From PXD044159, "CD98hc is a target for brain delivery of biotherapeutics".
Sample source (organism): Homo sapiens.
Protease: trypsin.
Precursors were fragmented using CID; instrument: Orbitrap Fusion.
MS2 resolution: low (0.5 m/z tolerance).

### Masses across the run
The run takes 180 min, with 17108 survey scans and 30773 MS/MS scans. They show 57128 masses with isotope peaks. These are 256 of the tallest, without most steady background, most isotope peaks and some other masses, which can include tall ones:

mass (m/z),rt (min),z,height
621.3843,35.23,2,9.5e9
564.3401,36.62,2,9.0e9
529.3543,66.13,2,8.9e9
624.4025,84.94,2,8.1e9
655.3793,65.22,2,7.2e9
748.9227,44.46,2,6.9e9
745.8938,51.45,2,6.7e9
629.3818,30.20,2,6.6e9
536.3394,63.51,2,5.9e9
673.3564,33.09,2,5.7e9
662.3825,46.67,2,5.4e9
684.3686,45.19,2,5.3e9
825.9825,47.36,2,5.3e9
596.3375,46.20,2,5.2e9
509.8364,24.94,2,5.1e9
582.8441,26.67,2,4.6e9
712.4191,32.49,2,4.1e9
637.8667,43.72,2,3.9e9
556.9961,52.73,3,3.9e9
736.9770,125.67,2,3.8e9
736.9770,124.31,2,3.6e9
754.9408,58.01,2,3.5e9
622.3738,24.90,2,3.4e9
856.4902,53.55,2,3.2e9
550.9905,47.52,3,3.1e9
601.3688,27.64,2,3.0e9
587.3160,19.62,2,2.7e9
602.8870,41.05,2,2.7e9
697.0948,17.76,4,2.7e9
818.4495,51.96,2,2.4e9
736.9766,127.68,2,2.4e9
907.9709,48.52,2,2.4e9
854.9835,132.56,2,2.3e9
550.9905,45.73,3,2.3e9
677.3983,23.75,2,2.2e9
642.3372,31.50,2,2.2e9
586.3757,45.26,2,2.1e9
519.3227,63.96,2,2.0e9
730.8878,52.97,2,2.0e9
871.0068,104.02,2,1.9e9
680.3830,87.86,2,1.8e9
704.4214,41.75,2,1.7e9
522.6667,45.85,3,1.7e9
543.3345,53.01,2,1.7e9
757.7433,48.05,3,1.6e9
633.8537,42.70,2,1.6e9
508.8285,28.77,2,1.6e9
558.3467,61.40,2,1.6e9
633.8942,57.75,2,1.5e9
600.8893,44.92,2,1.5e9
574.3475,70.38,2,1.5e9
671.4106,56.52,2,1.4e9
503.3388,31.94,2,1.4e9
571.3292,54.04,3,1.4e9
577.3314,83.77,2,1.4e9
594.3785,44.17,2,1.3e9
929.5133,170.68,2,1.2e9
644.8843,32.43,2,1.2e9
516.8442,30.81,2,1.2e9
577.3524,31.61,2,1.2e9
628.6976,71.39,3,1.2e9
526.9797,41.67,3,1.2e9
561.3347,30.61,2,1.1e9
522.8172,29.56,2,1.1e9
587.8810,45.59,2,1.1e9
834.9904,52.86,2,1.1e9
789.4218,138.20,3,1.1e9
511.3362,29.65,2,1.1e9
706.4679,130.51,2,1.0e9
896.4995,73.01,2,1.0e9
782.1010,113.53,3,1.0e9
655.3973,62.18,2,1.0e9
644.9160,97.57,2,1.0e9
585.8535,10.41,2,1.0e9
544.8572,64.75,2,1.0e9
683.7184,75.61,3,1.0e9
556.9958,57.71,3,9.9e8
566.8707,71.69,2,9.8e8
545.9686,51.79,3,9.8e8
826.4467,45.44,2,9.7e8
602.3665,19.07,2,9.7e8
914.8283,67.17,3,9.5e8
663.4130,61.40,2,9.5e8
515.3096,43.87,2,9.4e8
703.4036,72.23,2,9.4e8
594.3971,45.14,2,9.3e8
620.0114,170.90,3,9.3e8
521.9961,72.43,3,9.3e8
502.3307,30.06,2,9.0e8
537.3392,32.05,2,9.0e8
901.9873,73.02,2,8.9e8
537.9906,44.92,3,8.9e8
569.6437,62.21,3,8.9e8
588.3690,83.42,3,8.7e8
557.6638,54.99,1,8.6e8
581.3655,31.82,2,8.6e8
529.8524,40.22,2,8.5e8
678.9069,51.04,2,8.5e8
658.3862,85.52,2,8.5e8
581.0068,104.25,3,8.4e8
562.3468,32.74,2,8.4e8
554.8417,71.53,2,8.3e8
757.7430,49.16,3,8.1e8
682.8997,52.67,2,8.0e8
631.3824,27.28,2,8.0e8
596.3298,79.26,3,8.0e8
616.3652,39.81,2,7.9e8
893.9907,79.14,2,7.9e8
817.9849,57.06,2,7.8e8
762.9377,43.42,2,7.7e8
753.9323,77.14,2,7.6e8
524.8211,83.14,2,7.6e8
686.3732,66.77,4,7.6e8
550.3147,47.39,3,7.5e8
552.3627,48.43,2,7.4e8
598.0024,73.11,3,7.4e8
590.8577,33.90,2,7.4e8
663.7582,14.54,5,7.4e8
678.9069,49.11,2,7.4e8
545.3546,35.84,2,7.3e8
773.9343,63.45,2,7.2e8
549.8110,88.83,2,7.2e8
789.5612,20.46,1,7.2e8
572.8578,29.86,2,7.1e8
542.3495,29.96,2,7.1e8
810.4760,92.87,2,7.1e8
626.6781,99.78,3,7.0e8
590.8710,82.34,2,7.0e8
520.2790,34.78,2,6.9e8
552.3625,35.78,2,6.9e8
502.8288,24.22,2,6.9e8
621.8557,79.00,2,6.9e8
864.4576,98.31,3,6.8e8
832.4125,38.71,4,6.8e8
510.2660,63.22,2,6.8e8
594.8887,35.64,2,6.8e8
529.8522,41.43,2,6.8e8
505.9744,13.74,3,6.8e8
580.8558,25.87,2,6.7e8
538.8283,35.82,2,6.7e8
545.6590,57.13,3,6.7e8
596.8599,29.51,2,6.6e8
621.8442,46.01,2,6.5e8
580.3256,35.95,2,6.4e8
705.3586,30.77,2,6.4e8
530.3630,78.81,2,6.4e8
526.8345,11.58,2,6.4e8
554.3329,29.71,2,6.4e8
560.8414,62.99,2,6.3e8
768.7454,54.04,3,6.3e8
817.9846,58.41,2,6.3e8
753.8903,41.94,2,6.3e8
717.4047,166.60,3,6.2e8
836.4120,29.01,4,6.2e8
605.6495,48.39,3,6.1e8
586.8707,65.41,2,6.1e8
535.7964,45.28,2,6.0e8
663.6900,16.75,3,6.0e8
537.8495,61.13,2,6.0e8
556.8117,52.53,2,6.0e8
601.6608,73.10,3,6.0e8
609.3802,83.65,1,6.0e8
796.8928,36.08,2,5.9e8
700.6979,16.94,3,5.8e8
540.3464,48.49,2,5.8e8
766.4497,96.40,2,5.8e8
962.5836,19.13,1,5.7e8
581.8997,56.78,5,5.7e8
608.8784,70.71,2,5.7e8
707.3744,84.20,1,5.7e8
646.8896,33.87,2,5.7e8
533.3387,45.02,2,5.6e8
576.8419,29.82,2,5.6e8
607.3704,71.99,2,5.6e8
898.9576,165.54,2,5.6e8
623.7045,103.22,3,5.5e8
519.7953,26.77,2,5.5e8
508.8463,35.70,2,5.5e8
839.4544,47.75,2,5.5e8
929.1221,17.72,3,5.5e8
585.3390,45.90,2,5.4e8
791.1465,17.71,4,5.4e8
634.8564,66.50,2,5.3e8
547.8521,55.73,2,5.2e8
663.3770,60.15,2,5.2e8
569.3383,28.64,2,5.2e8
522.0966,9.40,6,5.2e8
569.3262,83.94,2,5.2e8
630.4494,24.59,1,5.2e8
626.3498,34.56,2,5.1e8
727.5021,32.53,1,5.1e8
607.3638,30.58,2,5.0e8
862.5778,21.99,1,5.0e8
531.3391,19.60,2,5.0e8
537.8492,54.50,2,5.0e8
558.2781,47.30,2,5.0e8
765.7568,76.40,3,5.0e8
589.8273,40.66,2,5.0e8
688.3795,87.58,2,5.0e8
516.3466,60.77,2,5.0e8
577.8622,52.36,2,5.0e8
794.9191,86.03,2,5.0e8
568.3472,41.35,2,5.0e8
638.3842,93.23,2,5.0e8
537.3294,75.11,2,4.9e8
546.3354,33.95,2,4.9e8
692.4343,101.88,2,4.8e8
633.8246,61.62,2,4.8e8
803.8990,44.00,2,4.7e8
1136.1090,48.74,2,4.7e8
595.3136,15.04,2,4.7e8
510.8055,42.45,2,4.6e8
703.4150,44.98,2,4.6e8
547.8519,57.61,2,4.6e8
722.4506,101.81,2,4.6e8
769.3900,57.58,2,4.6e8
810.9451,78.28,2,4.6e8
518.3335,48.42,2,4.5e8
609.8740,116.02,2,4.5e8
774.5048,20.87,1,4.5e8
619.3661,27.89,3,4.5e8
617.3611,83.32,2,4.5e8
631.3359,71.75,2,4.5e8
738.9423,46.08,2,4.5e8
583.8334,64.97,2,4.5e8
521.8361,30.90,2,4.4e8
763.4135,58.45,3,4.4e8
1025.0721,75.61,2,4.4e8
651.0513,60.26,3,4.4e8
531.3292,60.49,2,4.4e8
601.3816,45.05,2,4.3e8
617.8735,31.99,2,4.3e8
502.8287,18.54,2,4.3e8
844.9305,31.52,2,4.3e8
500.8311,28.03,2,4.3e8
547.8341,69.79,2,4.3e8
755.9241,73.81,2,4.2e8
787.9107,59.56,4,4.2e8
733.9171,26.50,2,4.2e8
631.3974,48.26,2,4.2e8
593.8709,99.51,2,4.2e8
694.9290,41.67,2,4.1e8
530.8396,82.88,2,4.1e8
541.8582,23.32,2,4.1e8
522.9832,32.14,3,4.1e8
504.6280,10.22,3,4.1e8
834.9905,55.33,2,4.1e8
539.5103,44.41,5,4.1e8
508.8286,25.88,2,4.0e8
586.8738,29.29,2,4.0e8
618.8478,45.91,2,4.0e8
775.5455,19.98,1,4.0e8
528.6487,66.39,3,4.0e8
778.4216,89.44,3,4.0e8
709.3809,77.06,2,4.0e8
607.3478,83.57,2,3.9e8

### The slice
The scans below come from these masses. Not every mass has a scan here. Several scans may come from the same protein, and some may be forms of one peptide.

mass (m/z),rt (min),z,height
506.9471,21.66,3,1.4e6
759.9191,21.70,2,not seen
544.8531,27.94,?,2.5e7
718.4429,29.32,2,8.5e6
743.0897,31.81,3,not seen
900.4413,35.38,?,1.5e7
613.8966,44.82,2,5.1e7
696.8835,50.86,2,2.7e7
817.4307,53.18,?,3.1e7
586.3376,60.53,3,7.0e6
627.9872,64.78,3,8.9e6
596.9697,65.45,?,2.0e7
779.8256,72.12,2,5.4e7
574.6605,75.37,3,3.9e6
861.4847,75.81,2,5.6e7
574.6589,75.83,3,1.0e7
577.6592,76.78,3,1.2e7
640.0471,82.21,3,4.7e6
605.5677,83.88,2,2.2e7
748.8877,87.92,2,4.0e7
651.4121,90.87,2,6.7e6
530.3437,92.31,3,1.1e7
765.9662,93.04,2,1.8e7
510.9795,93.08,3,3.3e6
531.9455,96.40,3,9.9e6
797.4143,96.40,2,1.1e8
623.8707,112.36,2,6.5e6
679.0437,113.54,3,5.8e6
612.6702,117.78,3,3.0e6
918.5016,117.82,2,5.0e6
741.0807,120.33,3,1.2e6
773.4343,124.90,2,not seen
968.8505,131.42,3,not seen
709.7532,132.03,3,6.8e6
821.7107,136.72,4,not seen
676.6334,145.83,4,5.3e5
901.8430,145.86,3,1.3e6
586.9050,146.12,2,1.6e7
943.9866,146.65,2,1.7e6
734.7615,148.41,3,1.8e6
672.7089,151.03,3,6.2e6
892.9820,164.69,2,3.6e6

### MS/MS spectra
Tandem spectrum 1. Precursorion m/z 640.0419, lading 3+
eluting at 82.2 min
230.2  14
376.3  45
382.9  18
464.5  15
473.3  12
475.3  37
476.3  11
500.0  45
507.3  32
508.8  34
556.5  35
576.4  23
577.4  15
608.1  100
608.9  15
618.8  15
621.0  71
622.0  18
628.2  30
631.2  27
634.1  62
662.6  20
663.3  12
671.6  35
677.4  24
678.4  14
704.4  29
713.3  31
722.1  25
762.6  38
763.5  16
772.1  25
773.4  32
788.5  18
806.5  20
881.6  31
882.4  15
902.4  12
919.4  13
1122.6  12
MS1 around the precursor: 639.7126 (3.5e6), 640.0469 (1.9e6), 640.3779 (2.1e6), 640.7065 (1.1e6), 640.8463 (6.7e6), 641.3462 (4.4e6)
Ions assigned:
ion	m/z
y1 +K(tmt)	376.3
y2 +V	475.3
y3 +T	576.4
y4 +T	677.4
y5 +E	806.5
y6 +L	919.4
y11^3+	507.3
b7^2+	500.0
b8^2+ +L	556.5
b10^2+ +ET	671.6
b12^2+ +TV	772.1
y12^2+ or y5-H2O	788.5
parent-H2O^3+	634.1
y2 iso1	476.3
First choice: (tmt)-IGQ(deam)VHYALETTVK(tmt) - weak or (tmt)-PDSVRSQLETSLK(tmt) - very weak or (tmt)-IGQVHYALETTVK(tmt) selected as M+1 - very weak

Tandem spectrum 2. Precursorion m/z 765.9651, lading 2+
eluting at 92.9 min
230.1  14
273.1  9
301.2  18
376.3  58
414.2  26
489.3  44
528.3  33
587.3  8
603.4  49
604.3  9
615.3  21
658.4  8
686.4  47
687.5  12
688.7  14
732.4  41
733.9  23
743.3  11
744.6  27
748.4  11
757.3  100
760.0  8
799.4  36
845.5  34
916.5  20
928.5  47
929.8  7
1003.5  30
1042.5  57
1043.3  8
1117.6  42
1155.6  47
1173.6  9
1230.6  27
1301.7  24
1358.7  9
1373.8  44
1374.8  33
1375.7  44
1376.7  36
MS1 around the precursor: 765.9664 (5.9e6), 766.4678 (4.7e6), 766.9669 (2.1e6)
Ions assigned:
ion	m/z
y1 +K(tmt)	376.3
y2 +I	489.3
y3 +D	604.3
y4 +Q	732.4
y5 +L	845.5
b4	686.4
b5 +L	799.4
b7 +QD	1042.5
b8 +I	1155.6
y3-NH3	587.3
y5-H2O^2+	414.2
a4	658.4
parent-H2O^2+	757.3
b4 iso1	687.5
b7 iso1	1043.3
First choice: (tmt)-TNQLLQDIK(tmt) - very strong

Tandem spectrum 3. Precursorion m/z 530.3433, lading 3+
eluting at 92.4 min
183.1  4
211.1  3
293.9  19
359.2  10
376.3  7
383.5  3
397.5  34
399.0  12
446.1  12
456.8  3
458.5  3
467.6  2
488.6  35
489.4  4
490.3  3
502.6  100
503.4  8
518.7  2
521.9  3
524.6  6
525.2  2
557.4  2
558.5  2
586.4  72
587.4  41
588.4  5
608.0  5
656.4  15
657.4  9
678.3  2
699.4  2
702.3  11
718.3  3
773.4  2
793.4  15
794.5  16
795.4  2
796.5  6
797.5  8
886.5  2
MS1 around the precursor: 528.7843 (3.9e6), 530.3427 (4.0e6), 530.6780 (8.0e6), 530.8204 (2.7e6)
Ions assigned:
ion	m/z
y1 +K(tmt)	376.3
y3 +PL	586.4
y3^2+	293.9
y4 +L	699.4
y5 +P	796.5
y5^2+	399.0
b3 +(tmt)-DVI	557.4
b4 +V	656.4
b5 +H	793.4
b5^2+	397.5
b6^2+ +P	446.1
b7^2+ +L	502.6
y1-NH3	359.2
First choice: (tmt)-DVIVHPLPLK(tmt) - very strong

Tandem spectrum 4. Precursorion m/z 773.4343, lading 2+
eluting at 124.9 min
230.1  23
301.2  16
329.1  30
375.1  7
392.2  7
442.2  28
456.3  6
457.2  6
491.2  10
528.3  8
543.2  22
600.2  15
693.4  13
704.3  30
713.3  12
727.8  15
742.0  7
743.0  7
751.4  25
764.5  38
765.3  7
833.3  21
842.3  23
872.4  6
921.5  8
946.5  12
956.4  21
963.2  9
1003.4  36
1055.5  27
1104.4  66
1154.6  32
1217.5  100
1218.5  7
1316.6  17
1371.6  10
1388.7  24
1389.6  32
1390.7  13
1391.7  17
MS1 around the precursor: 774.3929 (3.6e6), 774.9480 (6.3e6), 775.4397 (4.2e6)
Ions assigned:
ion	m/z
y3 +C(cam)GR	392.2
y4 +V	491.2
y6 +NV	704.3
y7 +E	833.3
y8 +L	946.5
y9 +G	1003.4
y10 +T	1104.4
y11 +L	1217.5
b1 +(tmt)-V	329.1
b2 +L	442.2
b3 +T	543.2
b4 +G	600.2
b5 +L	713.3
b6 +E	842.3
b7 +N	956.4
b8 +V	1055.5
b9 +V	1154.6
b11 +C(cam)G	1371.6
y3-NH3	375.1
a1	301.2
parent-H2O^2+	764.5
y11 iso1	1218.5
First choice: (tmt)-VLTGLENVVC(cam)GR - very strong

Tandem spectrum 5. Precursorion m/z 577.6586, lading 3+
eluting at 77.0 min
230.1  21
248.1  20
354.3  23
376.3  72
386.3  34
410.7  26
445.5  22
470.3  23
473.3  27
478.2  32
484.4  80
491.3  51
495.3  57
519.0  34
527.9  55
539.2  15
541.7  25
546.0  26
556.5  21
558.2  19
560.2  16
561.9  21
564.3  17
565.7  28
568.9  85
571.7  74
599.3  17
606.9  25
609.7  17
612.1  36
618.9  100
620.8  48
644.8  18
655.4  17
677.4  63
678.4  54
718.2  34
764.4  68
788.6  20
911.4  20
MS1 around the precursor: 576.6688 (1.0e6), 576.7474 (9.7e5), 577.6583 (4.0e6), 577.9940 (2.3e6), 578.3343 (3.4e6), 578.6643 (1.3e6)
Ions assigned:
ion	m/z
y1 +K(tmt)	376.3
y2 +D	491.3
y3 +W	677.4
y4 +S	764.4
y5 +F	911.4
y8^2+ +PDL	618.9
b2 +HK(tmt)	495.3
b2^2+	248.1
b4^2+ +PD	354.3
b5^2+ +L	410.7
b6^2+ +F	484.4
b7^2+ +S	527.9
b8^2+ +W	620.8
y2-H2O	473.3
y9-H2O^2+	788.6
parent-H2O^3+	571.7
First choice: HK(tmt)PDLFSWDK(tmt) - very strong

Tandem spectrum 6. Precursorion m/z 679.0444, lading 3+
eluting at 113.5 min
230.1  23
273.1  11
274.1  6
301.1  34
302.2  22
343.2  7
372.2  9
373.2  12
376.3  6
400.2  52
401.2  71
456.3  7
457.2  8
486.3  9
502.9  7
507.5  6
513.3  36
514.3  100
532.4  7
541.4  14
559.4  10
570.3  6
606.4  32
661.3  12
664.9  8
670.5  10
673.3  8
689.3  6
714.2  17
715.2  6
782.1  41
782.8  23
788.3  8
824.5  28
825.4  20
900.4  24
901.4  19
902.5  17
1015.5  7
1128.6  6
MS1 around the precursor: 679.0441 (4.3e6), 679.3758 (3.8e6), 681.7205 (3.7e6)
Ions assigned:
ion	m/z
y6	714.2
y7 +W	900.4
y8^2+ +L	507.5
y9^3+ +T	372.2
y10^2+ +P	606.4
b3 +(tmt)-VIV	541.4
b6 +PAD	824.5
b10^2+	661.3
y14-H2O^2+	788.3
b8-H2O^2+	502.9
b9-H2O^2+	559.4
a1	301.1
a3	513.3
parent-H2O^3+	673.3
y6 iso1	715.2
First choice: (tmt)-VIVPADPTLWSTDHVR - strong

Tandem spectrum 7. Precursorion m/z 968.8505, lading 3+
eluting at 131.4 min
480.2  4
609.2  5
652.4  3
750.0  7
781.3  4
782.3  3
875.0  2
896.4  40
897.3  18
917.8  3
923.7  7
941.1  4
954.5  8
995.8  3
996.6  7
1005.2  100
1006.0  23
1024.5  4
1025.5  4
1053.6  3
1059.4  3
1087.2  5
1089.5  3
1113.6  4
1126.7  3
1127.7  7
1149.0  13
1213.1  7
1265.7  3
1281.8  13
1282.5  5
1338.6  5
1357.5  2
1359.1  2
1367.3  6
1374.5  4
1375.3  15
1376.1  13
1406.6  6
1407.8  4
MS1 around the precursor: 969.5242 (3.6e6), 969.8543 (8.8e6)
Ions assigned:
ion	m/z
y6	1024.5
y10	1406.6
y12^2+ +WR	875.0
y14^2+ +YP	1005.2
y17^2+ +ATD	1149.0
y18^2+ +E	1213.1
y19^2+ +H	1281.8
b2 +(tmt)-LH	480.2
b3 +E	609.2
b5 +AT	781.3
b6 +D	896.4
b7 +Y	1059.4
b10^2+ +PWR	750.0
b14^2+	941.1
b17^2+ +PFE	1127.7
b6 iso1	897.3
y10 iso1	1407.8
First choice: (tmt)-LHEATDYPWRPALTPFEFQK(tmt) - very strong

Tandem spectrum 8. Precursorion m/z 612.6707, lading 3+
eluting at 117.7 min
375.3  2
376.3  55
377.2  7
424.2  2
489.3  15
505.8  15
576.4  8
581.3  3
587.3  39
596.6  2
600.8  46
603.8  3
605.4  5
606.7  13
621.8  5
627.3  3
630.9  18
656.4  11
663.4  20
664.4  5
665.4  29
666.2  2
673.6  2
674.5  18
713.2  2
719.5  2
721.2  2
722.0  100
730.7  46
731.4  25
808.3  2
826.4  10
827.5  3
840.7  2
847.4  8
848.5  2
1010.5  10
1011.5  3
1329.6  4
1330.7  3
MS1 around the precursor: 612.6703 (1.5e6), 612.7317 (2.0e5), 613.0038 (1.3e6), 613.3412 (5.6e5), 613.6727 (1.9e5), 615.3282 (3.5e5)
Ions assigned:
ion	m/z
y1 +K(tmt)	376.3
y2 +I	489.3
y3 +S	576.4
y4 +S	663.4
y5 +Y	826.4
b3 +(tmt)-DFI	605.4
b4 +N	719.5
b5 +Q	847.4
b5^2+	424.2
b6 +Y	1010.5
b6^2+	505.8
b8^2+ +YS	630.9
b9^2+ +S	674.5
b10^2+ +I	730.7
b8-H2O^2+	621.8
b9-H2O	1329.6
b9-H2O^2+	665.4
b10-H2O^2+	722.0
b7^2+ or b3-H2O	587.3
parent-H2O^3+	606.7
y1 iso1	377.2
y4 iso1	664.4
y5 iso1	827.5
b5 iso1	848.5
b6 iso1	1011.5
b9-H2O iso1	1330.7
First choice: (tmt)-DFINQYYSSIK(tmt) - very strong

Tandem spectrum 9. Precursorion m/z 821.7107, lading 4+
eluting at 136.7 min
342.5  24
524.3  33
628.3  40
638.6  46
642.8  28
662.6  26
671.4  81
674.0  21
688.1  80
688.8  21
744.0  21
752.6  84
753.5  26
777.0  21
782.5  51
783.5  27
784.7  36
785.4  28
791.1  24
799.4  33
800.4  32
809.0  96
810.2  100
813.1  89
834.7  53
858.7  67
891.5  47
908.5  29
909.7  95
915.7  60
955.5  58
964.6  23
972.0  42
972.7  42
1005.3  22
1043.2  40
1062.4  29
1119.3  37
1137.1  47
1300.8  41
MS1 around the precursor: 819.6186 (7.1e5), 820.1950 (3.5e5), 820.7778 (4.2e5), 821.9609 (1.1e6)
Ions assigned:
ion	m/z
y5	799.4
y10^2+	642.8
y11^2+ +G	671.4
y13^2+ +NI	784.7
y14^2+ +V	834.7
y16^2+ +EL	955.5
y17^2+ +V	1005.3
y18^2+ +N	1062.4
y19^2+ +N	1119.3
b5	782.5
b7^2+ +HQ	524.3
b9^2+ +NN	638.6
b10^2+ +V	688.1
b11^2+ +E	752.6
b12^2+ +L	809.0
b13^2+ +V	858.7
b14^2+ +N	915.7
b15^2+ +I	972.0
b19^2+	1137.1
b22^2+ +IVD	1300.8
b5 iso1	783.5
First choice: (tmt)-VLQVLHQNNVELVNIGGTDIVDGNHK(tmt) - very strong

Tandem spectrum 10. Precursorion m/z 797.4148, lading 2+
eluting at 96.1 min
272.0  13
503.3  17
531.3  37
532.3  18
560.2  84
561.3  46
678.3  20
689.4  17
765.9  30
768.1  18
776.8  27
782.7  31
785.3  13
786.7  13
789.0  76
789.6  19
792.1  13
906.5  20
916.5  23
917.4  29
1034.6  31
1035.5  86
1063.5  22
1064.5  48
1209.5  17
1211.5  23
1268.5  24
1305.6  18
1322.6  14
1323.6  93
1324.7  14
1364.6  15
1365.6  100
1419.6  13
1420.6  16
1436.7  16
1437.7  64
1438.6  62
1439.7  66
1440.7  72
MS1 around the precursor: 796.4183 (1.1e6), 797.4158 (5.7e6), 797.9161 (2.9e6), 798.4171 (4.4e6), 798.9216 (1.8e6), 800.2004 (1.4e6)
Ions assigned:
ion	m/z
y2 +PR	272.0
y5 +SSN	560.2
y6 +E	689.4
y8 +NL	916.5
y9 +F	1063.5
b3 +(tmt)-PGF	531.3
b4 +F	678.3
b7 +NLE	1034.6
b10 +SSN	1322.6
b11 +P	1419.6
y7-NH3	785.3
b10-NH3	1305.6
a3	503.3
First choice: (tmt)-PGFFNLESSNPR - very strong

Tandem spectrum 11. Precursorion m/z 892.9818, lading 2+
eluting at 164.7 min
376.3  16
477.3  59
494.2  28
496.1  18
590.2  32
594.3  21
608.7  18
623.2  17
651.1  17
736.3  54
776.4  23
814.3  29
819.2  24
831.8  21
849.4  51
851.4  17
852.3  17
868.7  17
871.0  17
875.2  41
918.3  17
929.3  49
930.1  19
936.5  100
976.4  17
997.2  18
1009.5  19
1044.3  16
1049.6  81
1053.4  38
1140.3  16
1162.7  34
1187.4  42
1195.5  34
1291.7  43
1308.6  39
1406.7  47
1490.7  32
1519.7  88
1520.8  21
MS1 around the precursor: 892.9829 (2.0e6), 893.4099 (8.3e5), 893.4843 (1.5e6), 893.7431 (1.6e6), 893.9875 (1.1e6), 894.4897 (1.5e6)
Ions assigned:
ion	m/z
y1 +K(tmt)	376.3
y2 +T	477.3
y3 +L	590.2
y4 +W	776.4
y5 +C(cam)	936.5
y6 +I	1049.6
y7 +I	1162.7
y8 +E	1291.7
y9 +D	1406.7
y10 +L	1519.7
b4	494.2
b5 +E	623.2
b6 +I	736.3
b7 +I	849.4
b8 +C(cam)	1009.5
b9 +W	1195.5
b10 +L	1308.6
y10 iso1	1520.8
First choice: HQLDEIIC(cam)WLTK(tmt) - very strong

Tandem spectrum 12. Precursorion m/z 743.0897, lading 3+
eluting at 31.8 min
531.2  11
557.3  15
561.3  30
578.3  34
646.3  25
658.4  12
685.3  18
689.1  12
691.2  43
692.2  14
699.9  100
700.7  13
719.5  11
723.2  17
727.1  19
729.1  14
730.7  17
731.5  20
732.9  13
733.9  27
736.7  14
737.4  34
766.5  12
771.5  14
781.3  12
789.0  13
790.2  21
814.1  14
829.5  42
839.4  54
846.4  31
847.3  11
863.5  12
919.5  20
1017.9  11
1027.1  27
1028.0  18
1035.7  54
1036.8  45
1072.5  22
Ions assigned:
ion	m/z
y9	846.4
y11 +PE	1072.5
y14^2+ +GIR	699.9
b3 +(tmt)-K(tmt)LE	829.5
b6^2+ +GIR	578.3
b16^2+	1027.1
b8^2+ or y14-H2O^2+	691.2
parent-H2O^3+	737.4
y9 iso1	847.3
First choice: (tmt)-K(tmt)LEGIRPESPAQGSGSR - strong

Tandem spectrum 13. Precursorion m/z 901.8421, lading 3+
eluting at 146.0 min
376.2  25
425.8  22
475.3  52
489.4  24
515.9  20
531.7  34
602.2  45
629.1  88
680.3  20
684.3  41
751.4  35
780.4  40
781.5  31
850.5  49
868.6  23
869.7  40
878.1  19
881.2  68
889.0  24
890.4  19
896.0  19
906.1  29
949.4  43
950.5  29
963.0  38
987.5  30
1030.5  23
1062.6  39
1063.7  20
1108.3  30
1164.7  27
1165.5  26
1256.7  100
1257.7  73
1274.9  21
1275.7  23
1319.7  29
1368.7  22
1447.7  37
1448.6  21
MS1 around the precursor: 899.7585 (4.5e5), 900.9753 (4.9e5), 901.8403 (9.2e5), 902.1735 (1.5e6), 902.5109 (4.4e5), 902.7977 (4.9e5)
Ions assigned:
ion	m/z
y1 +K(tmt)	376.2
y2 +L	489.4
y4 +QY	780.4
y6 +HI	1030.5
y6^2+	515.9
y8 +PE	1256.7
y8^2+	629.1
y13^2+	878.1
b4	680.3
b5 +A	751.4
b6 +V	850.5
b6^2+	425.8
b7 +V	949.4
b7^2+	475.3
b8 +I	1062.6
b11 +TGV	1319.7
b12 +Q	1447.7
b15^2+ +PEH	906.1
b16^2+ +I	963.0
b18^2+ +QY	1108.3
b19^2+ +L	1164.7
parent-H2O^3+	896.0
b7 iso1	950.5
b8 iso1	1063.7
y8 iso1	1257.7
b12 iso1	1448.6
First choice: (tmt)-DSFTAVVITGVQPEHIQYLK(tmt) - very strong

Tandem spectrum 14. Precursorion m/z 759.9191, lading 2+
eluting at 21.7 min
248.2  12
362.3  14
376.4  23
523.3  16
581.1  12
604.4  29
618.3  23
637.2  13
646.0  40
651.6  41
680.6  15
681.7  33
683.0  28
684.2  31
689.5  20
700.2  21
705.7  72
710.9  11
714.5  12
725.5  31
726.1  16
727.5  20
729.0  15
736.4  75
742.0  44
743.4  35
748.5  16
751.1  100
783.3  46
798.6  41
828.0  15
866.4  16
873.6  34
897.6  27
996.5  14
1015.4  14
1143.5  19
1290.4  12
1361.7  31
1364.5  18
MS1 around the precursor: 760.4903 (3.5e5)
Ions assigned:
ion	m/z
y1 +K(tmt)	376.4
y2 +F	523.3
y5 +GGV	736.4
y6 +H	873.6
b5	783.3
b7 +GG	897.6
b8 +V	996.5
b9 +F	1143.5
y3-H2O	604.4
a4	618.3
parent-H2O^2+	751.1
First choice: (tmt)-AC(cam)NAHGGVFK(tmt) - strong

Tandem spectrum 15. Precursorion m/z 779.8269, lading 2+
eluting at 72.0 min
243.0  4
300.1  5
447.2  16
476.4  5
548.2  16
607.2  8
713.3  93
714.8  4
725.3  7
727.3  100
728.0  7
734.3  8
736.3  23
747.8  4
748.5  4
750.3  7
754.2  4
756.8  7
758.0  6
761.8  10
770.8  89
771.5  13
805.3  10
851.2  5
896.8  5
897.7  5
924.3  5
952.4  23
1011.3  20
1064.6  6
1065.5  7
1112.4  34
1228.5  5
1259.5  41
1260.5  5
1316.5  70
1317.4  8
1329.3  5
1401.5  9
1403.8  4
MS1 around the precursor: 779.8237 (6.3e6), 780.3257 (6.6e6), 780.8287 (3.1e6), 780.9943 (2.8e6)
Ions assigned:
ion	m/z
y2 +HS	243.0
y3 +G	300.1
y5 +C(cam)F	607.2
y6 +F	754.2
y8 +PC(cam)	1011.3
b3 +(tmt)-GC(cam)T	548.2
b5 +PC(cam)	805.3
b6 +F	952.4
b8 +C(cam)F	1259.5
b9 +G	1316.5
b10^2+ +H	727.3
y6-H2O	736.3
y4 or b2	447.2
y9 or b7	1112.4
parent-H2O^2+	770.8
parent-NH3^2+	771.5
b8 iso1	1260.5
b9 iso1	1317.4
First choice: (tmt)-GC(cam)TPC(cam)FC(cam)FGHS - very strong

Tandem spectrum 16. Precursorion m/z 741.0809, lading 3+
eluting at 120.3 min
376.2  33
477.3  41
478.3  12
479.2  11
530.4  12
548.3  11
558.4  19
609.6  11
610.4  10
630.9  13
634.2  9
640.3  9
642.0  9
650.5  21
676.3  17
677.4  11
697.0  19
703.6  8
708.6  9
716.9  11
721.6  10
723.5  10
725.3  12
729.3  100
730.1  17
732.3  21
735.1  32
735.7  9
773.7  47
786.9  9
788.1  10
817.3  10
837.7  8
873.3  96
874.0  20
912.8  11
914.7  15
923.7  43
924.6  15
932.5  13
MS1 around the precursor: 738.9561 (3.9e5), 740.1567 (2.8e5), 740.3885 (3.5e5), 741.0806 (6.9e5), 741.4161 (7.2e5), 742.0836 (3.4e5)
Ions assigned:
ion	m/z
y1 +K(tmt)	376.2
y2 +T	477.3
y3 +A	548.3
y4 +Q	676.3
y15^2+	932.5
b9^2+	558.4
b12^2+ +TTD	716.9
b13^2+ +L	773.7
b14^2+ +Q	837.7
b15^2+ +A	873.3
b16^2+ +T	923.7
b11-H2O^2+	650.5
parent-H2O^3+	735.1
y2 iso1	478.3
First choice: (tmt)-AGNQSMIALTTDLQATK(tmt) - strong

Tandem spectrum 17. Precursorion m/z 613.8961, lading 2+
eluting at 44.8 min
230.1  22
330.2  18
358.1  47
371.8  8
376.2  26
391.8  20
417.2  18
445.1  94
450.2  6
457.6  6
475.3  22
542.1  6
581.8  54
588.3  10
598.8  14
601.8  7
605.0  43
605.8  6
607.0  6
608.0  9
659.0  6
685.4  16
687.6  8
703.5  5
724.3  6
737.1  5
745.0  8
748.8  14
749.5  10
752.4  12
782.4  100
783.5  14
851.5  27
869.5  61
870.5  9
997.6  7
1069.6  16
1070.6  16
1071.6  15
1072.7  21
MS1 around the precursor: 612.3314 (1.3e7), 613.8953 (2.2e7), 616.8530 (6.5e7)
Ions assigned:
ion	m/z
y1 +K(tmt)	376.2
y2 +V	475.3
y3 +I	588.3
y4 +P	685.4
y5 +P	782.4
y5^2+	391.8
y6 +S	869.5
b1 +(tmt)-Q	358.1
b2 +S	445.1
b5 +PPI	752.4
b6 +V	851.5
a1	330.2
a2	417.2
a5	724.3
parent-H2O^2+	605.0
y5 iso1	783.5
y6 iso1	870.5
First choice: (tmt)-QSPPIVK(tmt) - very strong

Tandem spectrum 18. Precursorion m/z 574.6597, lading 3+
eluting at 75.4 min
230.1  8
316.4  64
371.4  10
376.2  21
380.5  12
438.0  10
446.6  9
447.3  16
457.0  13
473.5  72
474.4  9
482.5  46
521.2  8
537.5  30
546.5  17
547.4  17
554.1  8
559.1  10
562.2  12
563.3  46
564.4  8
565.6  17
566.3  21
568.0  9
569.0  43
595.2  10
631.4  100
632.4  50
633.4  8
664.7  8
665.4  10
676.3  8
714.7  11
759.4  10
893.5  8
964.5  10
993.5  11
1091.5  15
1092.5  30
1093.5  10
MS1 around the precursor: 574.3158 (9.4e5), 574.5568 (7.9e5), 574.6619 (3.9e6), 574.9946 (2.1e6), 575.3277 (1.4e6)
Ions assigned:
ion	m/z
y1 +K(tmt)	376.2
y2 +A	447.3
y4 +PS	631.4
y4^2+	316.4
y5 +Q	759.4
y5^2+	380.5
b6^2+	446.6
b7^2+ +A	482.5
b8 +Q	1091.5
b8^2+	546.5
b9^2+ +P	595.2
b6-H2O^2+	438.0
b7-H2O^2+	473.5
b8-H2O^2+	537.5
b11-H2O^2+	664.7
parent-H2O^3+	569.0
y4 iso1	632.4
First choice: (tmt)-MPIYGTAQPSAK(tmt) - strong

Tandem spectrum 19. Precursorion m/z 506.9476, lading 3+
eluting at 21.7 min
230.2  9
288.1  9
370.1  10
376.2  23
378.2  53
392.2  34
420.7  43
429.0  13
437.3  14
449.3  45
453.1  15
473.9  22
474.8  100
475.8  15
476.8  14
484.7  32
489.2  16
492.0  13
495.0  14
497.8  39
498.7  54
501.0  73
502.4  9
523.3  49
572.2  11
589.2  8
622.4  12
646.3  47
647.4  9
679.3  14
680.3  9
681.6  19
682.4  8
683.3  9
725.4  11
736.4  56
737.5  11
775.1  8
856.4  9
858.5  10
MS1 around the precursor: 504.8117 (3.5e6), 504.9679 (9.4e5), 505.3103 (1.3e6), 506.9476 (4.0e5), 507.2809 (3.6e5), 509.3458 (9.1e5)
Same neutral mass as scan 14, at another charge and at about the same time. Shared peaks include that scan's y1, y2 and y5.
Ions assigned:
ion	m/z
y1 +K(tmt)	376.2
y2 +F	523.3
y3 +V	622.4
y4 +G	679.3
y5 +G	736.4
y6^2+ +H	437.3
b4	646.3
b5^2+ +H	392.2
b6^2+ +G	420.7
b7^2+ +G	449.3
b8^2+ +V	498.7
b9^2+ +F	572.2
y6-NH3	856.4
parent-H2O^3+	501.0
b4 iso1	647.4
y5 iso1	737.5
First choice: (tmt)-AC(cam)NAHGGVFK(tmt) - very strong

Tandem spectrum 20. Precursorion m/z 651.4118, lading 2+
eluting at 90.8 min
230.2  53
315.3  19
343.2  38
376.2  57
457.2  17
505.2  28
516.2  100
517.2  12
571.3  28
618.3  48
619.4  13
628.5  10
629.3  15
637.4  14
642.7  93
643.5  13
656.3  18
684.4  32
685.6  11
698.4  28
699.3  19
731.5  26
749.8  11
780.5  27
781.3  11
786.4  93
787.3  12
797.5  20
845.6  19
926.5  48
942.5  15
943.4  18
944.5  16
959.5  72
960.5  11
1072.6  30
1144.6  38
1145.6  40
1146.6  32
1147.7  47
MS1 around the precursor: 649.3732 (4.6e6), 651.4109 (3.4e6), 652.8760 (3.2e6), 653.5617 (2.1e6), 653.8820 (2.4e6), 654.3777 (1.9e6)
Ions assigned:
ion	m/z
y1 +K(tmt)	376.2
y2 +E	505.2
y3 +L	618.3
y4 +I	731.5
y5 +N	845.6
y6 +N	959.5
b1 +(tmt)-I	343.2
b2 +N	457.2
b3 +N	571.3
b4 +I	684.4
b5 +L	797.5
b6 +E	926.5
y6-NH3	942.5
a1	315.3
parent-H2O^2+	642.7
y3 iso1	619.4
y6 iso1	960.5
First choice: (tmt)-INNILEK(tmt) - very strong

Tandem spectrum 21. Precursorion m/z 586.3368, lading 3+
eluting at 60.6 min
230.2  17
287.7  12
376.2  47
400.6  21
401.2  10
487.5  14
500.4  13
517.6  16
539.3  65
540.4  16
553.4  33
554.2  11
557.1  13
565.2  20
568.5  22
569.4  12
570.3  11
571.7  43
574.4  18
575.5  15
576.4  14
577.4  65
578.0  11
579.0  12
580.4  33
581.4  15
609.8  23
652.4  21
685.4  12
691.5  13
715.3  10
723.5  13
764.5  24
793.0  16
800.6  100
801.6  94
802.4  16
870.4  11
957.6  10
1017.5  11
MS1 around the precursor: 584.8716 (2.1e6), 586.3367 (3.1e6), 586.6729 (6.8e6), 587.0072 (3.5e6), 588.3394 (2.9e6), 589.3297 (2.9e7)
Ions assigned:
ion	m/z
y1 +K(tmt)	376.2
y2 +Y	539.3
y3 +I	652.4
y4 +A	723.5
y6 +SF	957.6
b3 +(tmt)-TSR	574.4
b3^2+	287.7
b8^2+	553.4
b9^2+ +I	609.8
b10^2+ +Y	691.5
b7-NH3	1017.5
b5^2+ or b2-NH3	401.2
parent-H2O^3+	580.4
y2 iso1	540.4
First choice: (tmt)-TSRPESFAIYK(tmt) - very strong

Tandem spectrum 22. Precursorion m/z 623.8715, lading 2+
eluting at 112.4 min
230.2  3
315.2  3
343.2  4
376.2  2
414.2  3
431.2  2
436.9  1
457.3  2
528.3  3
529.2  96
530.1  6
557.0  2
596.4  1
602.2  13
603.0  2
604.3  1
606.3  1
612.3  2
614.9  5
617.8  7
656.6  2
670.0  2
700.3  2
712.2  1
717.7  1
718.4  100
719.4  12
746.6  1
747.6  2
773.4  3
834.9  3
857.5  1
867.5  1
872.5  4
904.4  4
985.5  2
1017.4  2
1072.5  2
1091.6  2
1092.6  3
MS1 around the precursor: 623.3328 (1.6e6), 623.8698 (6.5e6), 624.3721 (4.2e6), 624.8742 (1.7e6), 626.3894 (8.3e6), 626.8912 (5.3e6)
Ions assigned:
ion	m/z
y6	718.4
y8 +AD	904.4
b1 +(tmt)-I	343.2
b2 +A	414.2
b3 +D	529.2
b5 +PF	773.4
b6 +V	872.5
b7 +L	985.5
b8 +S	1072.5
y6-H2O	700.3
a1	315.2
parent-H2O^2+	614.9
b3 iso1	530.1
y6 iso1	719.4
First choice: (tmt)-IADPFVLSR - very strong

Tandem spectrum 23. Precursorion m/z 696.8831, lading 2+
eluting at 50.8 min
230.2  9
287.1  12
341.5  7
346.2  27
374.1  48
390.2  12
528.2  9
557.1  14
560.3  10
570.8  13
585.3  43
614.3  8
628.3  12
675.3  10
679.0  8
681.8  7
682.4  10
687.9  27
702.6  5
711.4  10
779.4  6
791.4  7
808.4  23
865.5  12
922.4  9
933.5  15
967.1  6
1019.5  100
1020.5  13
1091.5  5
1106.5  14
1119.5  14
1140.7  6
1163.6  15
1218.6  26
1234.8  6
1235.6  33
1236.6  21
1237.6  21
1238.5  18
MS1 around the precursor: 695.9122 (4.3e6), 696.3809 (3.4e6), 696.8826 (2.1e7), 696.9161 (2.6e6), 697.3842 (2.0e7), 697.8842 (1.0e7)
Ions assigned:
ion	m/z
y5	614.3
y6 +P	711.4
y7 +P	808.4
y8 +G	865.5
y9 +G	922.4
y10 +P	1019.5
y11 +S	1106.5
b1 +(tmt)-G	287.1
b2 +S	374.1
b4 +PG	528.2
b5 +G	585.3
b6 +P	682.4
b7 +P	779.4
b9 +PG	933.5
b10 +W	1119.5
b11 +V	1218.6
y7-NH3	791.4
a2	346.2
a10	1091.5
parent-H2O^2+	687.9
y10 iso1	1020.5
First choice: (tmt)-GSPGGPPPGWVR - very strong

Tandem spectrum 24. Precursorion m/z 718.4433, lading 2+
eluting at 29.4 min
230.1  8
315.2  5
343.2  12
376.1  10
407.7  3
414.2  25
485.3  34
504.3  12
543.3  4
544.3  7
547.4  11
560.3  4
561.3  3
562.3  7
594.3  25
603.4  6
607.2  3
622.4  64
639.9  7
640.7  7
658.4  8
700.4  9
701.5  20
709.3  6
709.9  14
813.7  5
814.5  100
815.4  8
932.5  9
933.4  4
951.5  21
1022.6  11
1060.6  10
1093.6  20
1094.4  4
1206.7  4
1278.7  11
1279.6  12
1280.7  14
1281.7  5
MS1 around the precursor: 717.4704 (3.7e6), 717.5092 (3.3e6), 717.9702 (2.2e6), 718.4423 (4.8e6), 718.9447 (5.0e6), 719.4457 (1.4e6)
Ions assigned:
ion	m/z
y1 +K(tmt)	376.1
y2 +Q	504.3
y3 +V	603.4
y5 +PN	814.5
y5^2+	407.7
y6 +H	951.5
y7 +A	1022.6
y8 +A	1093.6
y8^2+	547.4
b1 +(tmt)-I	343.2
b2 +A	414.2
b3 +A	485.3
b4 +H	622.4
b7 +PNV	932.5
b8 +Q	1060.6
y4-NH3	700.4
b5-H2O	701.5
a1	315.2
a4	594.3
b7 iso1	933.4
y8 iso1	1094.4
First choice: (tmt)-IAAHPNVQK(tmt) - very strong

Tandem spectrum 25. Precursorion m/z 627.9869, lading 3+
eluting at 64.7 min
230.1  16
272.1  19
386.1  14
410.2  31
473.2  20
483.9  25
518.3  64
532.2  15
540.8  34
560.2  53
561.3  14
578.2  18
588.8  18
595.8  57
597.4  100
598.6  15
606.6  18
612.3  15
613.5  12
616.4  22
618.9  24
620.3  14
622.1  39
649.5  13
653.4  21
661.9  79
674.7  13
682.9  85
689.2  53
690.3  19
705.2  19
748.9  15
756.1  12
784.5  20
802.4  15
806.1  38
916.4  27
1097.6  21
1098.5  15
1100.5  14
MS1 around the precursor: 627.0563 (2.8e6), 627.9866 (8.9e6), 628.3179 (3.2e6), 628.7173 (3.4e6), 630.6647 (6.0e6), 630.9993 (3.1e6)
Relative to scan 10, this peptide measures about 288.12 Da heavier. Recurring here: scan 10's y2, y5, y6 and y8.
Ions assigned:
ion	m/z
y2 +PR	272.1
y3 +N	386.1
y4 +S	473.2
y5 +S	560.2
y6 +E	689.2
y7 +L	802.4
y8 +N	916.4
y12^2+	682.9
b2 +C(cam)K(tmt)	518.3
b5^2+ +PGF	410.2
b6^2+ +F	483.9
b7^2+ +N	540.8
b8^2+ +L	597.4
b9^2+ +E	661.9
b10^2+ +S	705.2
b11^2+ +S	748.9
b12^2+ +N	806.1
parent-H2O^3+	622.1
y5 iso1	561.3
y6 iso1	690.3
First choice: C(cam)K(tmt)PGFFNLESSNPR - very strong

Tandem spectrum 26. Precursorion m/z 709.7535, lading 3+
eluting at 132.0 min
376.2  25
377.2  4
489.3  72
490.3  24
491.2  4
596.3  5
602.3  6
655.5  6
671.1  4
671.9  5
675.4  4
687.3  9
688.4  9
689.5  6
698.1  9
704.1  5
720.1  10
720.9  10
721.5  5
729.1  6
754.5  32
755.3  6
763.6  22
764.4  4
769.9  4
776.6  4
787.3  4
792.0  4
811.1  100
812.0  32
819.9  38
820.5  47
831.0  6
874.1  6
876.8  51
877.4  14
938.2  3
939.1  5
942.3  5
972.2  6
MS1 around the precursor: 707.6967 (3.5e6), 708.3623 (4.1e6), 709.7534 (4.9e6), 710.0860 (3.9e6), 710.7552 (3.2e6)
Ions assigned:
ion	m/z
y1 +K(tmt)	376.2
y2 +I	489.3
y3 +I	602.3
y11^2+	720.9
b5	687.3
b11^2+	655.5
b12^2+ +E	720.1
b13^2+ +S	763.6
b14^2+ +I	819.9
b15^2+ +I	876.8
b13-H2O^2+	754.5
b14-H2O^2+	811.1
y1 iso1	377.2
y2 iso1	490.3
First choice: (tmt)-VGLSTPPPPAYESIIK(tmt) - strong

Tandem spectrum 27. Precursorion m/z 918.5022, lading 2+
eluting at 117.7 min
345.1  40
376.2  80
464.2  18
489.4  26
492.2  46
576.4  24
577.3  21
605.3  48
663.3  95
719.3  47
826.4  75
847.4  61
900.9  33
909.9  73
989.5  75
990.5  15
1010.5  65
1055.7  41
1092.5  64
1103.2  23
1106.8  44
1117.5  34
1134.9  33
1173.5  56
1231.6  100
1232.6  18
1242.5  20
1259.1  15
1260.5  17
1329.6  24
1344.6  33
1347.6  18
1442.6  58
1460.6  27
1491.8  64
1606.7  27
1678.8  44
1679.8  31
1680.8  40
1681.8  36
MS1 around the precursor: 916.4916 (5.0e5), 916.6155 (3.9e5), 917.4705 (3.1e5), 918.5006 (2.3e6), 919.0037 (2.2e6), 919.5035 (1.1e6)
Same neutral mass as scan 8, at another charge and at about the same time. Recurring here: that scan's b4, b5, b6, y1, y2, y3, y4 and y5.
Ions assigned:
ion	m/z
y1 +K(tmt)	376.2
y2 +I	489.4
y3 +S	576.4
y4 +S	663.3
y5 +Y	826.4
y6 +Y	989.5
y7 +Q	1117.5
y8 +N	1231.6
y9 +I	1344.6
y10 +F	1491.8
b1 +(tmt)-D	345.1
b2 +F	492.2
b3 +I	605.3
b4 +N	719.3
b5 +Q	847.4
b6 +Y	1010.5
b7 +Y	1173.5
b8 +S	1260.5
b9 +S	1347.6
b10 +I	1460.6
b8-H2O	1242.5
b9-H2O	1329.6
b10-H2O	1442.6
a2	464.2
parent-H2O^2+	909.9
y6 iso1	990.5
y8 iso1	1232.6
First choice: (tmt)-DFINQYYSSIK(tmt) - very strong

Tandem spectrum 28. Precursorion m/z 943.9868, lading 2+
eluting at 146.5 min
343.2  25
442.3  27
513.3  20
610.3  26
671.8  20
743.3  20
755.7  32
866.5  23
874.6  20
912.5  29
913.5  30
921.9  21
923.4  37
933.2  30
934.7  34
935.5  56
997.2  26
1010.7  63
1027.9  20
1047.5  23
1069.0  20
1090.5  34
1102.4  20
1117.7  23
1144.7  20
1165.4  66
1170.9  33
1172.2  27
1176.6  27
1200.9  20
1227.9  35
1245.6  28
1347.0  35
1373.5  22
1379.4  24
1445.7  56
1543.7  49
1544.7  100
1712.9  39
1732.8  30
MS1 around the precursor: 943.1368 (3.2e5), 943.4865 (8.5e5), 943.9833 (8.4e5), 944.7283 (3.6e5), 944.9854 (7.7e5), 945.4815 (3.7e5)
Ions assigned:
ion	m/z
y10	1245.6
y12 +AE	1445.7
y13 +V	1544.7
b1 +(tmt)-I	343.2
b2 +V	442.3
b3 +A	513.3
b6 +ETM	874.6
b13	1712.9
parent-H2O^2+	934.7
First choice: (tmt)-IVAETMNN(deam)YLFGER - very weak or (tmt)-IVAETMN(deam)NYLFGER - very weak
Same sequence; the site is what is uncertain.

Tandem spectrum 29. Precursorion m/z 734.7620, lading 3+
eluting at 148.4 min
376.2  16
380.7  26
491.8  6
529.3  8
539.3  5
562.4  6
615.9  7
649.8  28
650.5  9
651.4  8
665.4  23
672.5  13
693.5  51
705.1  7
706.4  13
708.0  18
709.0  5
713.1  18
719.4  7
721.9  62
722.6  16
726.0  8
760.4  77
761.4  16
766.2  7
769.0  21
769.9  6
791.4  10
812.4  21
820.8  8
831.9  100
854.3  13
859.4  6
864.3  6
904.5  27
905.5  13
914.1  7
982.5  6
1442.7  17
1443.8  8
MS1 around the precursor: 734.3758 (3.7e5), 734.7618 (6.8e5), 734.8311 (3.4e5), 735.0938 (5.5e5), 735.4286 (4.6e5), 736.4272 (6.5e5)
Ions assigned:
ion	m/z
y1 +K(tmt)	376.2
y3 +SV	562.4
y5 +PT	760.4
y5^2+	380.7
y6 +V	859.4
y10^2+	649.8
y11^2+ +L	706.4
b7	791.4
b8 +L	904.5
b12^2+	672.5
b13 +V	1442.7
b13^2+	721.9
b15^2+ +PT	820.8
b16^2+ +S	864.3
b17^2+ +V	914.1
b13-H2O^2+	713.1
b15-NH3^2+ or b15-H2O^2+	812.4
y5 iso1	761.4
b8 iso1	905.5
b13 iso1	1443.8
First choice: EHLLQGLLPDVQVPTSVK(tmt) - strong

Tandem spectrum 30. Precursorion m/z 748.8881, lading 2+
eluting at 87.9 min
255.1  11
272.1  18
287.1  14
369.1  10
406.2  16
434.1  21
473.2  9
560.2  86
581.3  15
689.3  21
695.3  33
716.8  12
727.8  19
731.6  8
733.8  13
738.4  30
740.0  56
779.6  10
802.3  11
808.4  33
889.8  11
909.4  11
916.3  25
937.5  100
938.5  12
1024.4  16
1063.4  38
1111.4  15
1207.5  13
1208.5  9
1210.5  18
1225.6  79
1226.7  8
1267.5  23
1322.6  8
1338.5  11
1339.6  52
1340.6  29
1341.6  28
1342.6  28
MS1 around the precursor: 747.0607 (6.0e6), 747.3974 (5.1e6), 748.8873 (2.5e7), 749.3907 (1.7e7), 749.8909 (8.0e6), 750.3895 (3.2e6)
Relative to scan 10, the neutral mass is about 97.05 Da lighter. The peaks in common include that scan's y2, y5, y6, y8 and y9. Moved by the same mass: scan 10's b3 to 434.1 (b2 here), b4 to 581.3 (b3 here), b7 to 937.5 (b6 here), b10 to 1225.6 (b9 here), b11 to 1322.6 (b10 here).
Ions assigned:
ion	m/z
y2 +PR	272.1
y4 +SN	473.2
y5 +S	560.2
y6 +E	689.3
y7 +L	802.3
y8 +N	916.3
y9 +F	1063.4
y10 +F	1210.5
b1 +(tmt)-G	287.1
b2 +F	434.1
b3 +F	581.3
b4 +N	695.3
b5 +L	808.4
b6 +E	937.5
b7 +S	1024.4
b8 +S	1111.4
b9 +N	1225.6
b10 +P	1322.6
y2-NH3	255.1
y3-NH3	369.1
b9-H2O	1207.5
a2	406.2
a6	909.4
parent-H2O^2+	740.0
b6 iso1	938.5
b9-H2O iso1	1208.5
b9 iso1	1226.7
First choice: (tmt)-GFFNLESSNPR - very strong

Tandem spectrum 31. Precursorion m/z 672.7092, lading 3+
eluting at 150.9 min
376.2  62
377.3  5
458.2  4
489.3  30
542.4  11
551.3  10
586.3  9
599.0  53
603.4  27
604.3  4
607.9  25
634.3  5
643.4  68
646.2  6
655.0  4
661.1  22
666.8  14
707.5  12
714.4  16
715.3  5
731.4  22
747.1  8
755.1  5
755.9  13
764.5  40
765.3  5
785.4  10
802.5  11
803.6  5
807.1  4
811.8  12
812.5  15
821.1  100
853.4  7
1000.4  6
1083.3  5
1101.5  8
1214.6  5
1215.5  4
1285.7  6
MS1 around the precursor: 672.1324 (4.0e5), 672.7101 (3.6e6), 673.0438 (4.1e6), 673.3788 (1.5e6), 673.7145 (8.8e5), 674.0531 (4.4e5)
Ions assigned:
ion	m/z
y1 +K(tmt)	376.2
y2 +L	489.3
y3 +N	603.4
y4 +Q	731.4
y5 +A	802.5
b7	853.4
b8 +F	1000.4
b9 +T	1101.5
b9^2+	551.3
b10 +L	1214.6
b10^2+	607.9
b11 +A	1285.7
b11^2+	643.4
b12^2+ +Q	707.5
b13^2+ +N	764.5
b14^2+ +L	821.1
y3-NH3	586.3
y4-NH3	714.4
y5-NH3	785.4
b9-H2O^2+	542.4
b10-H2O^2+	599.0
b11-H2O^2+	634.3
b14-H2O^2+	811.8
parent-H2O^3+	666.8
y1 iso1	377.3
y3 iso1	604.3
y4-NH3 iso1	715.3
y5 iso1	803.6
b10 iso1	1215.5
First choice: HPQLDYVFTLAQNLK(tmt) - very strong

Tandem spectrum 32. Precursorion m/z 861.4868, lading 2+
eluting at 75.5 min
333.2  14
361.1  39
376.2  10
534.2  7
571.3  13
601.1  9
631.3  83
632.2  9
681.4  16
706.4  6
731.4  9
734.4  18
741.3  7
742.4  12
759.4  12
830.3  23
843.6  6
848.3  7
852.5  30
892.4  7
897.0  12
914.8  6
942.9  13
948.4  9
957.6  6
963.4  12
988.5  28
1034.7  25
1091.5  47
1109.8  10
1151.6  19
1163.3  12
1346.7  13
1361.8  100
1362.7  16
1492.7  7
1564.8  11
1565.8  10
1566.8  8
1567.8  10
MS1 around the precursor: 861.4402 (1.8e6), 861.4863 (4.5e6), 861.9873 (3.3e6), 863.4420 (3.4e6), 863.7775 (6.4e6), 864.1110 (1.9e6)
Same neutral mass as scan 18, in a different charge state and at about the same time. The peaks in common include scan 18's b8, y1, y4 and y5.
Ions assigned:
ion	m/z
y1 +K(tmt)	376.2
y3 +SA	534.2
y4 +P	631.3
y5 +Q	759.4
y6 +A	830.3
y8 +GT	988.5
y9 +Y	1151.6
y11 +PI	1361.8
y11^2+	681.4
b1 +(tmt)-M	361.1
b3 +PI	571.3
b4 +Y	734.4
b6 +GT	892.4
b7 +A	963.4
b8 +Q	1091.5
b11 +PSA	1346.7
y5-H2O	741.3
y5-NH3	742.4
a1	333.2
a4	706.4
parent-H2O^2+	852.5
y4 iso1	632.2
y11 iso1	1362.7
First choice: (tmt)-MPIYGTAQPSAK(tmt) - very strong

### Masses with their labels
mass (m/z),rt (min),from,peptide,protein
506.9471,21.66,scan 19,(tmt)-AC(cam)NAHGGVFK(tmt),HECTD4
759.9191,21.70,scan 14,(tmt)-AC(cam)NAHGGVFK(tmt),HECTD4
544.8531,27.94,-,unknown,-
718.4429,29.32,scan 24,(tmt)-IAAHPNVQK(tmt),UTRN
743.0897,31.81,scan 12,(tmt)-K(tmt)LEGIRPESPAQGSGSR,PALD1
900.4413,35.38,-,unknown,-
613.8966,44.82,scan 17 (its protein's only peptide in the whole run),(tmt)-QSPPIVK(tmt),SLC41A3 (rests on one peptide)
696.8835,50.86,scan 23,(tmt)-GSPGGPPPGWVR,NOS3
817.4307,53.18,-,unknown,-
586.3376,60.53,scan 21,(tmt)-TSRPESFAIYK(tmt),LAMC1 (or a close relative)
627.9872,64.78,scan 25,C(cam)K(tmt)PGFFNLESSNPR,LAMC1
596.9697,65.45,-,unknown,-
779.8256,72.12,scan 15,(tmt)-GC(cam)TPC(cam)FC(cam)FGHS,LAMC1
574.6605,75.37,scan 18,(tmt)-MPIYGTAQPSAK(tmt),PALD1
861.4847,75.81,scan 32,(tmt)-MPIYGTAQPSAK(tmt),PALD1
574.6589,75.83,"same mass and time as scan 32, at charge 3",(tmt)-MPIYGTAQPSAK(tmt),PALD1
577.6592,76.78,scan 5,HK(tmt)PDLFSWDK(tmt),UTRN
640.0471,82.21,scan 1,(tmt)-IGQ(deam)VHYALETTVK(tmt) (uncertain),"LNPEP, if the peptide is right"
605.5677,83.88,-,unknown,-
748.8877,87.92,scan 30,(tmt)-GFFNLESSNPR,LAMC1
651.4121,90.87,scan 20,(tmt)-INNILEK(tmt),SYNE2
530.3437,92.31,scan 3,(tmt)-DVIVHPLPLK(tmt),ADGRF5
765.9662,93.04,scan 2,(tmt)-TNQLLQDIK(tmt),SYNE2
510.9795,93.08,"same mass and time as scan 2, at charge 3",(tmt)-TNQLLQDIK(tmt),SYNE2
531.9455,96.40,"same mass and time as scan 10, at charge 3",(tmt)-PGFFNLESSNPR,LAMC1
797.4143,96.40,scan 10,(tmt)-PGFFNLESSNPR,LAMC1
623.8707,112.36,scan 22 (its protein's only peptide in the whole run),(tmt)-IADPFVLSR,ZFY (or a close relative) (rests on one peptide)
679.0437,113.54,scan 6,(tmt)-VIVPADPTLWSTDHVR,ERG
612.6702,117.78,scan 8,(tmt)-DFINQYYSSIK(tmt),NOS3
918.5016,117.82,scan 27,(tmt)-DFINQYYSSIK(tmt),NOS3
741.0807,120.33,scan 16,(tmt)-AGNQSMIALTTDLQATK(tmt),SYNE2
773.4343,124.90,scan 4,(tmt)-VLTGLENVVC(cam)GR,MCC
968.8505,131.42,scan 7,(tmt)-LHEATDYPWRPALTPFEFQK(tmt),LAMC1
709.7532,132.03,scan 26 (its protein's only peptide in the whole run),(tmt)-VGLSTPPPPAYESIIK(tmt),MYCT1 (rests on one peptide)
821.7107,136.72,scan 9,(tmt)-VLQVLHQNNVELVNIGGTDIVDGNHK(tmt),UTRN
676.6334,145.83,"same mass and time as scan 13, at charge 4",(tmt)-DSFTAVVITGVQPEHIQYLK(tmt),SMCHD1
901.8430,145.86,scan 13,(tmt)-DSFTAVVITGVQPEHIQYLK(tmt),SMCHD1
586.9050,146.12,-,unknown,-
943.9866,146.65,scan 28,(tmt)-IVAETMNN(deam)YLFGER (only a guess),"NIFK, if the peptide is right"
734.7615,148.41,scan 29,EHLLQGLLPDVQVPTSVK(tmt),SMCHD1
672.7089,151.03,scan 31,HPQLDYVFTLAQNLK(tmt),UTRN
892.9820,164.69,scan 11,HQLDEIIC(cam)WLTK(tmt),UTRN

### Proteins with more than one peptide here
- Scans 2, 16 and 20: 3 peptides of Nesprin-2 (SYNE2, Q8WXH0). These scans cover residues 470-476, 2660-2676 and 3970-3978 of its 6885 residues.
- Scans 5, 9, 11, 24 and 31: 5 peptides of Utrophin (UTRN, P46939). These scans cover residues 96-121, 192-201, 2091-2102, 2197-2205 and 2280-2294 of its 3433 residues.
- Scans 7, 10, 15, 21, 25 and 30: 6 peptides of Laminin subunit gamma-1 (LAMC1, P11047). These scans cover residues 154-164, 477-501 and 627-646 of its 1609 residues. 1 of the peptides could also come from a close relative.
- Scans 8, 23 and 27: 2 peptides of Nitric oxide synthase 3 (NOS3, P29474). These scans cover residues 129-139 and 835-846 of its 1203 residues.
- Scans 12, 18 and 32: 2 peptides of Paladin (PALD1, Q9ULE6). These scans cover residues 398-414 and 512-523 of its 856 residues.
- Scans 13 and 29: 2 peptides of Structural maintenance of chromosomes flexible hinge domain-containing protein 1 (SMCHD1, A6NHR9). These scans cover residues 317-336 and 1102-1119 of its 2005 residues.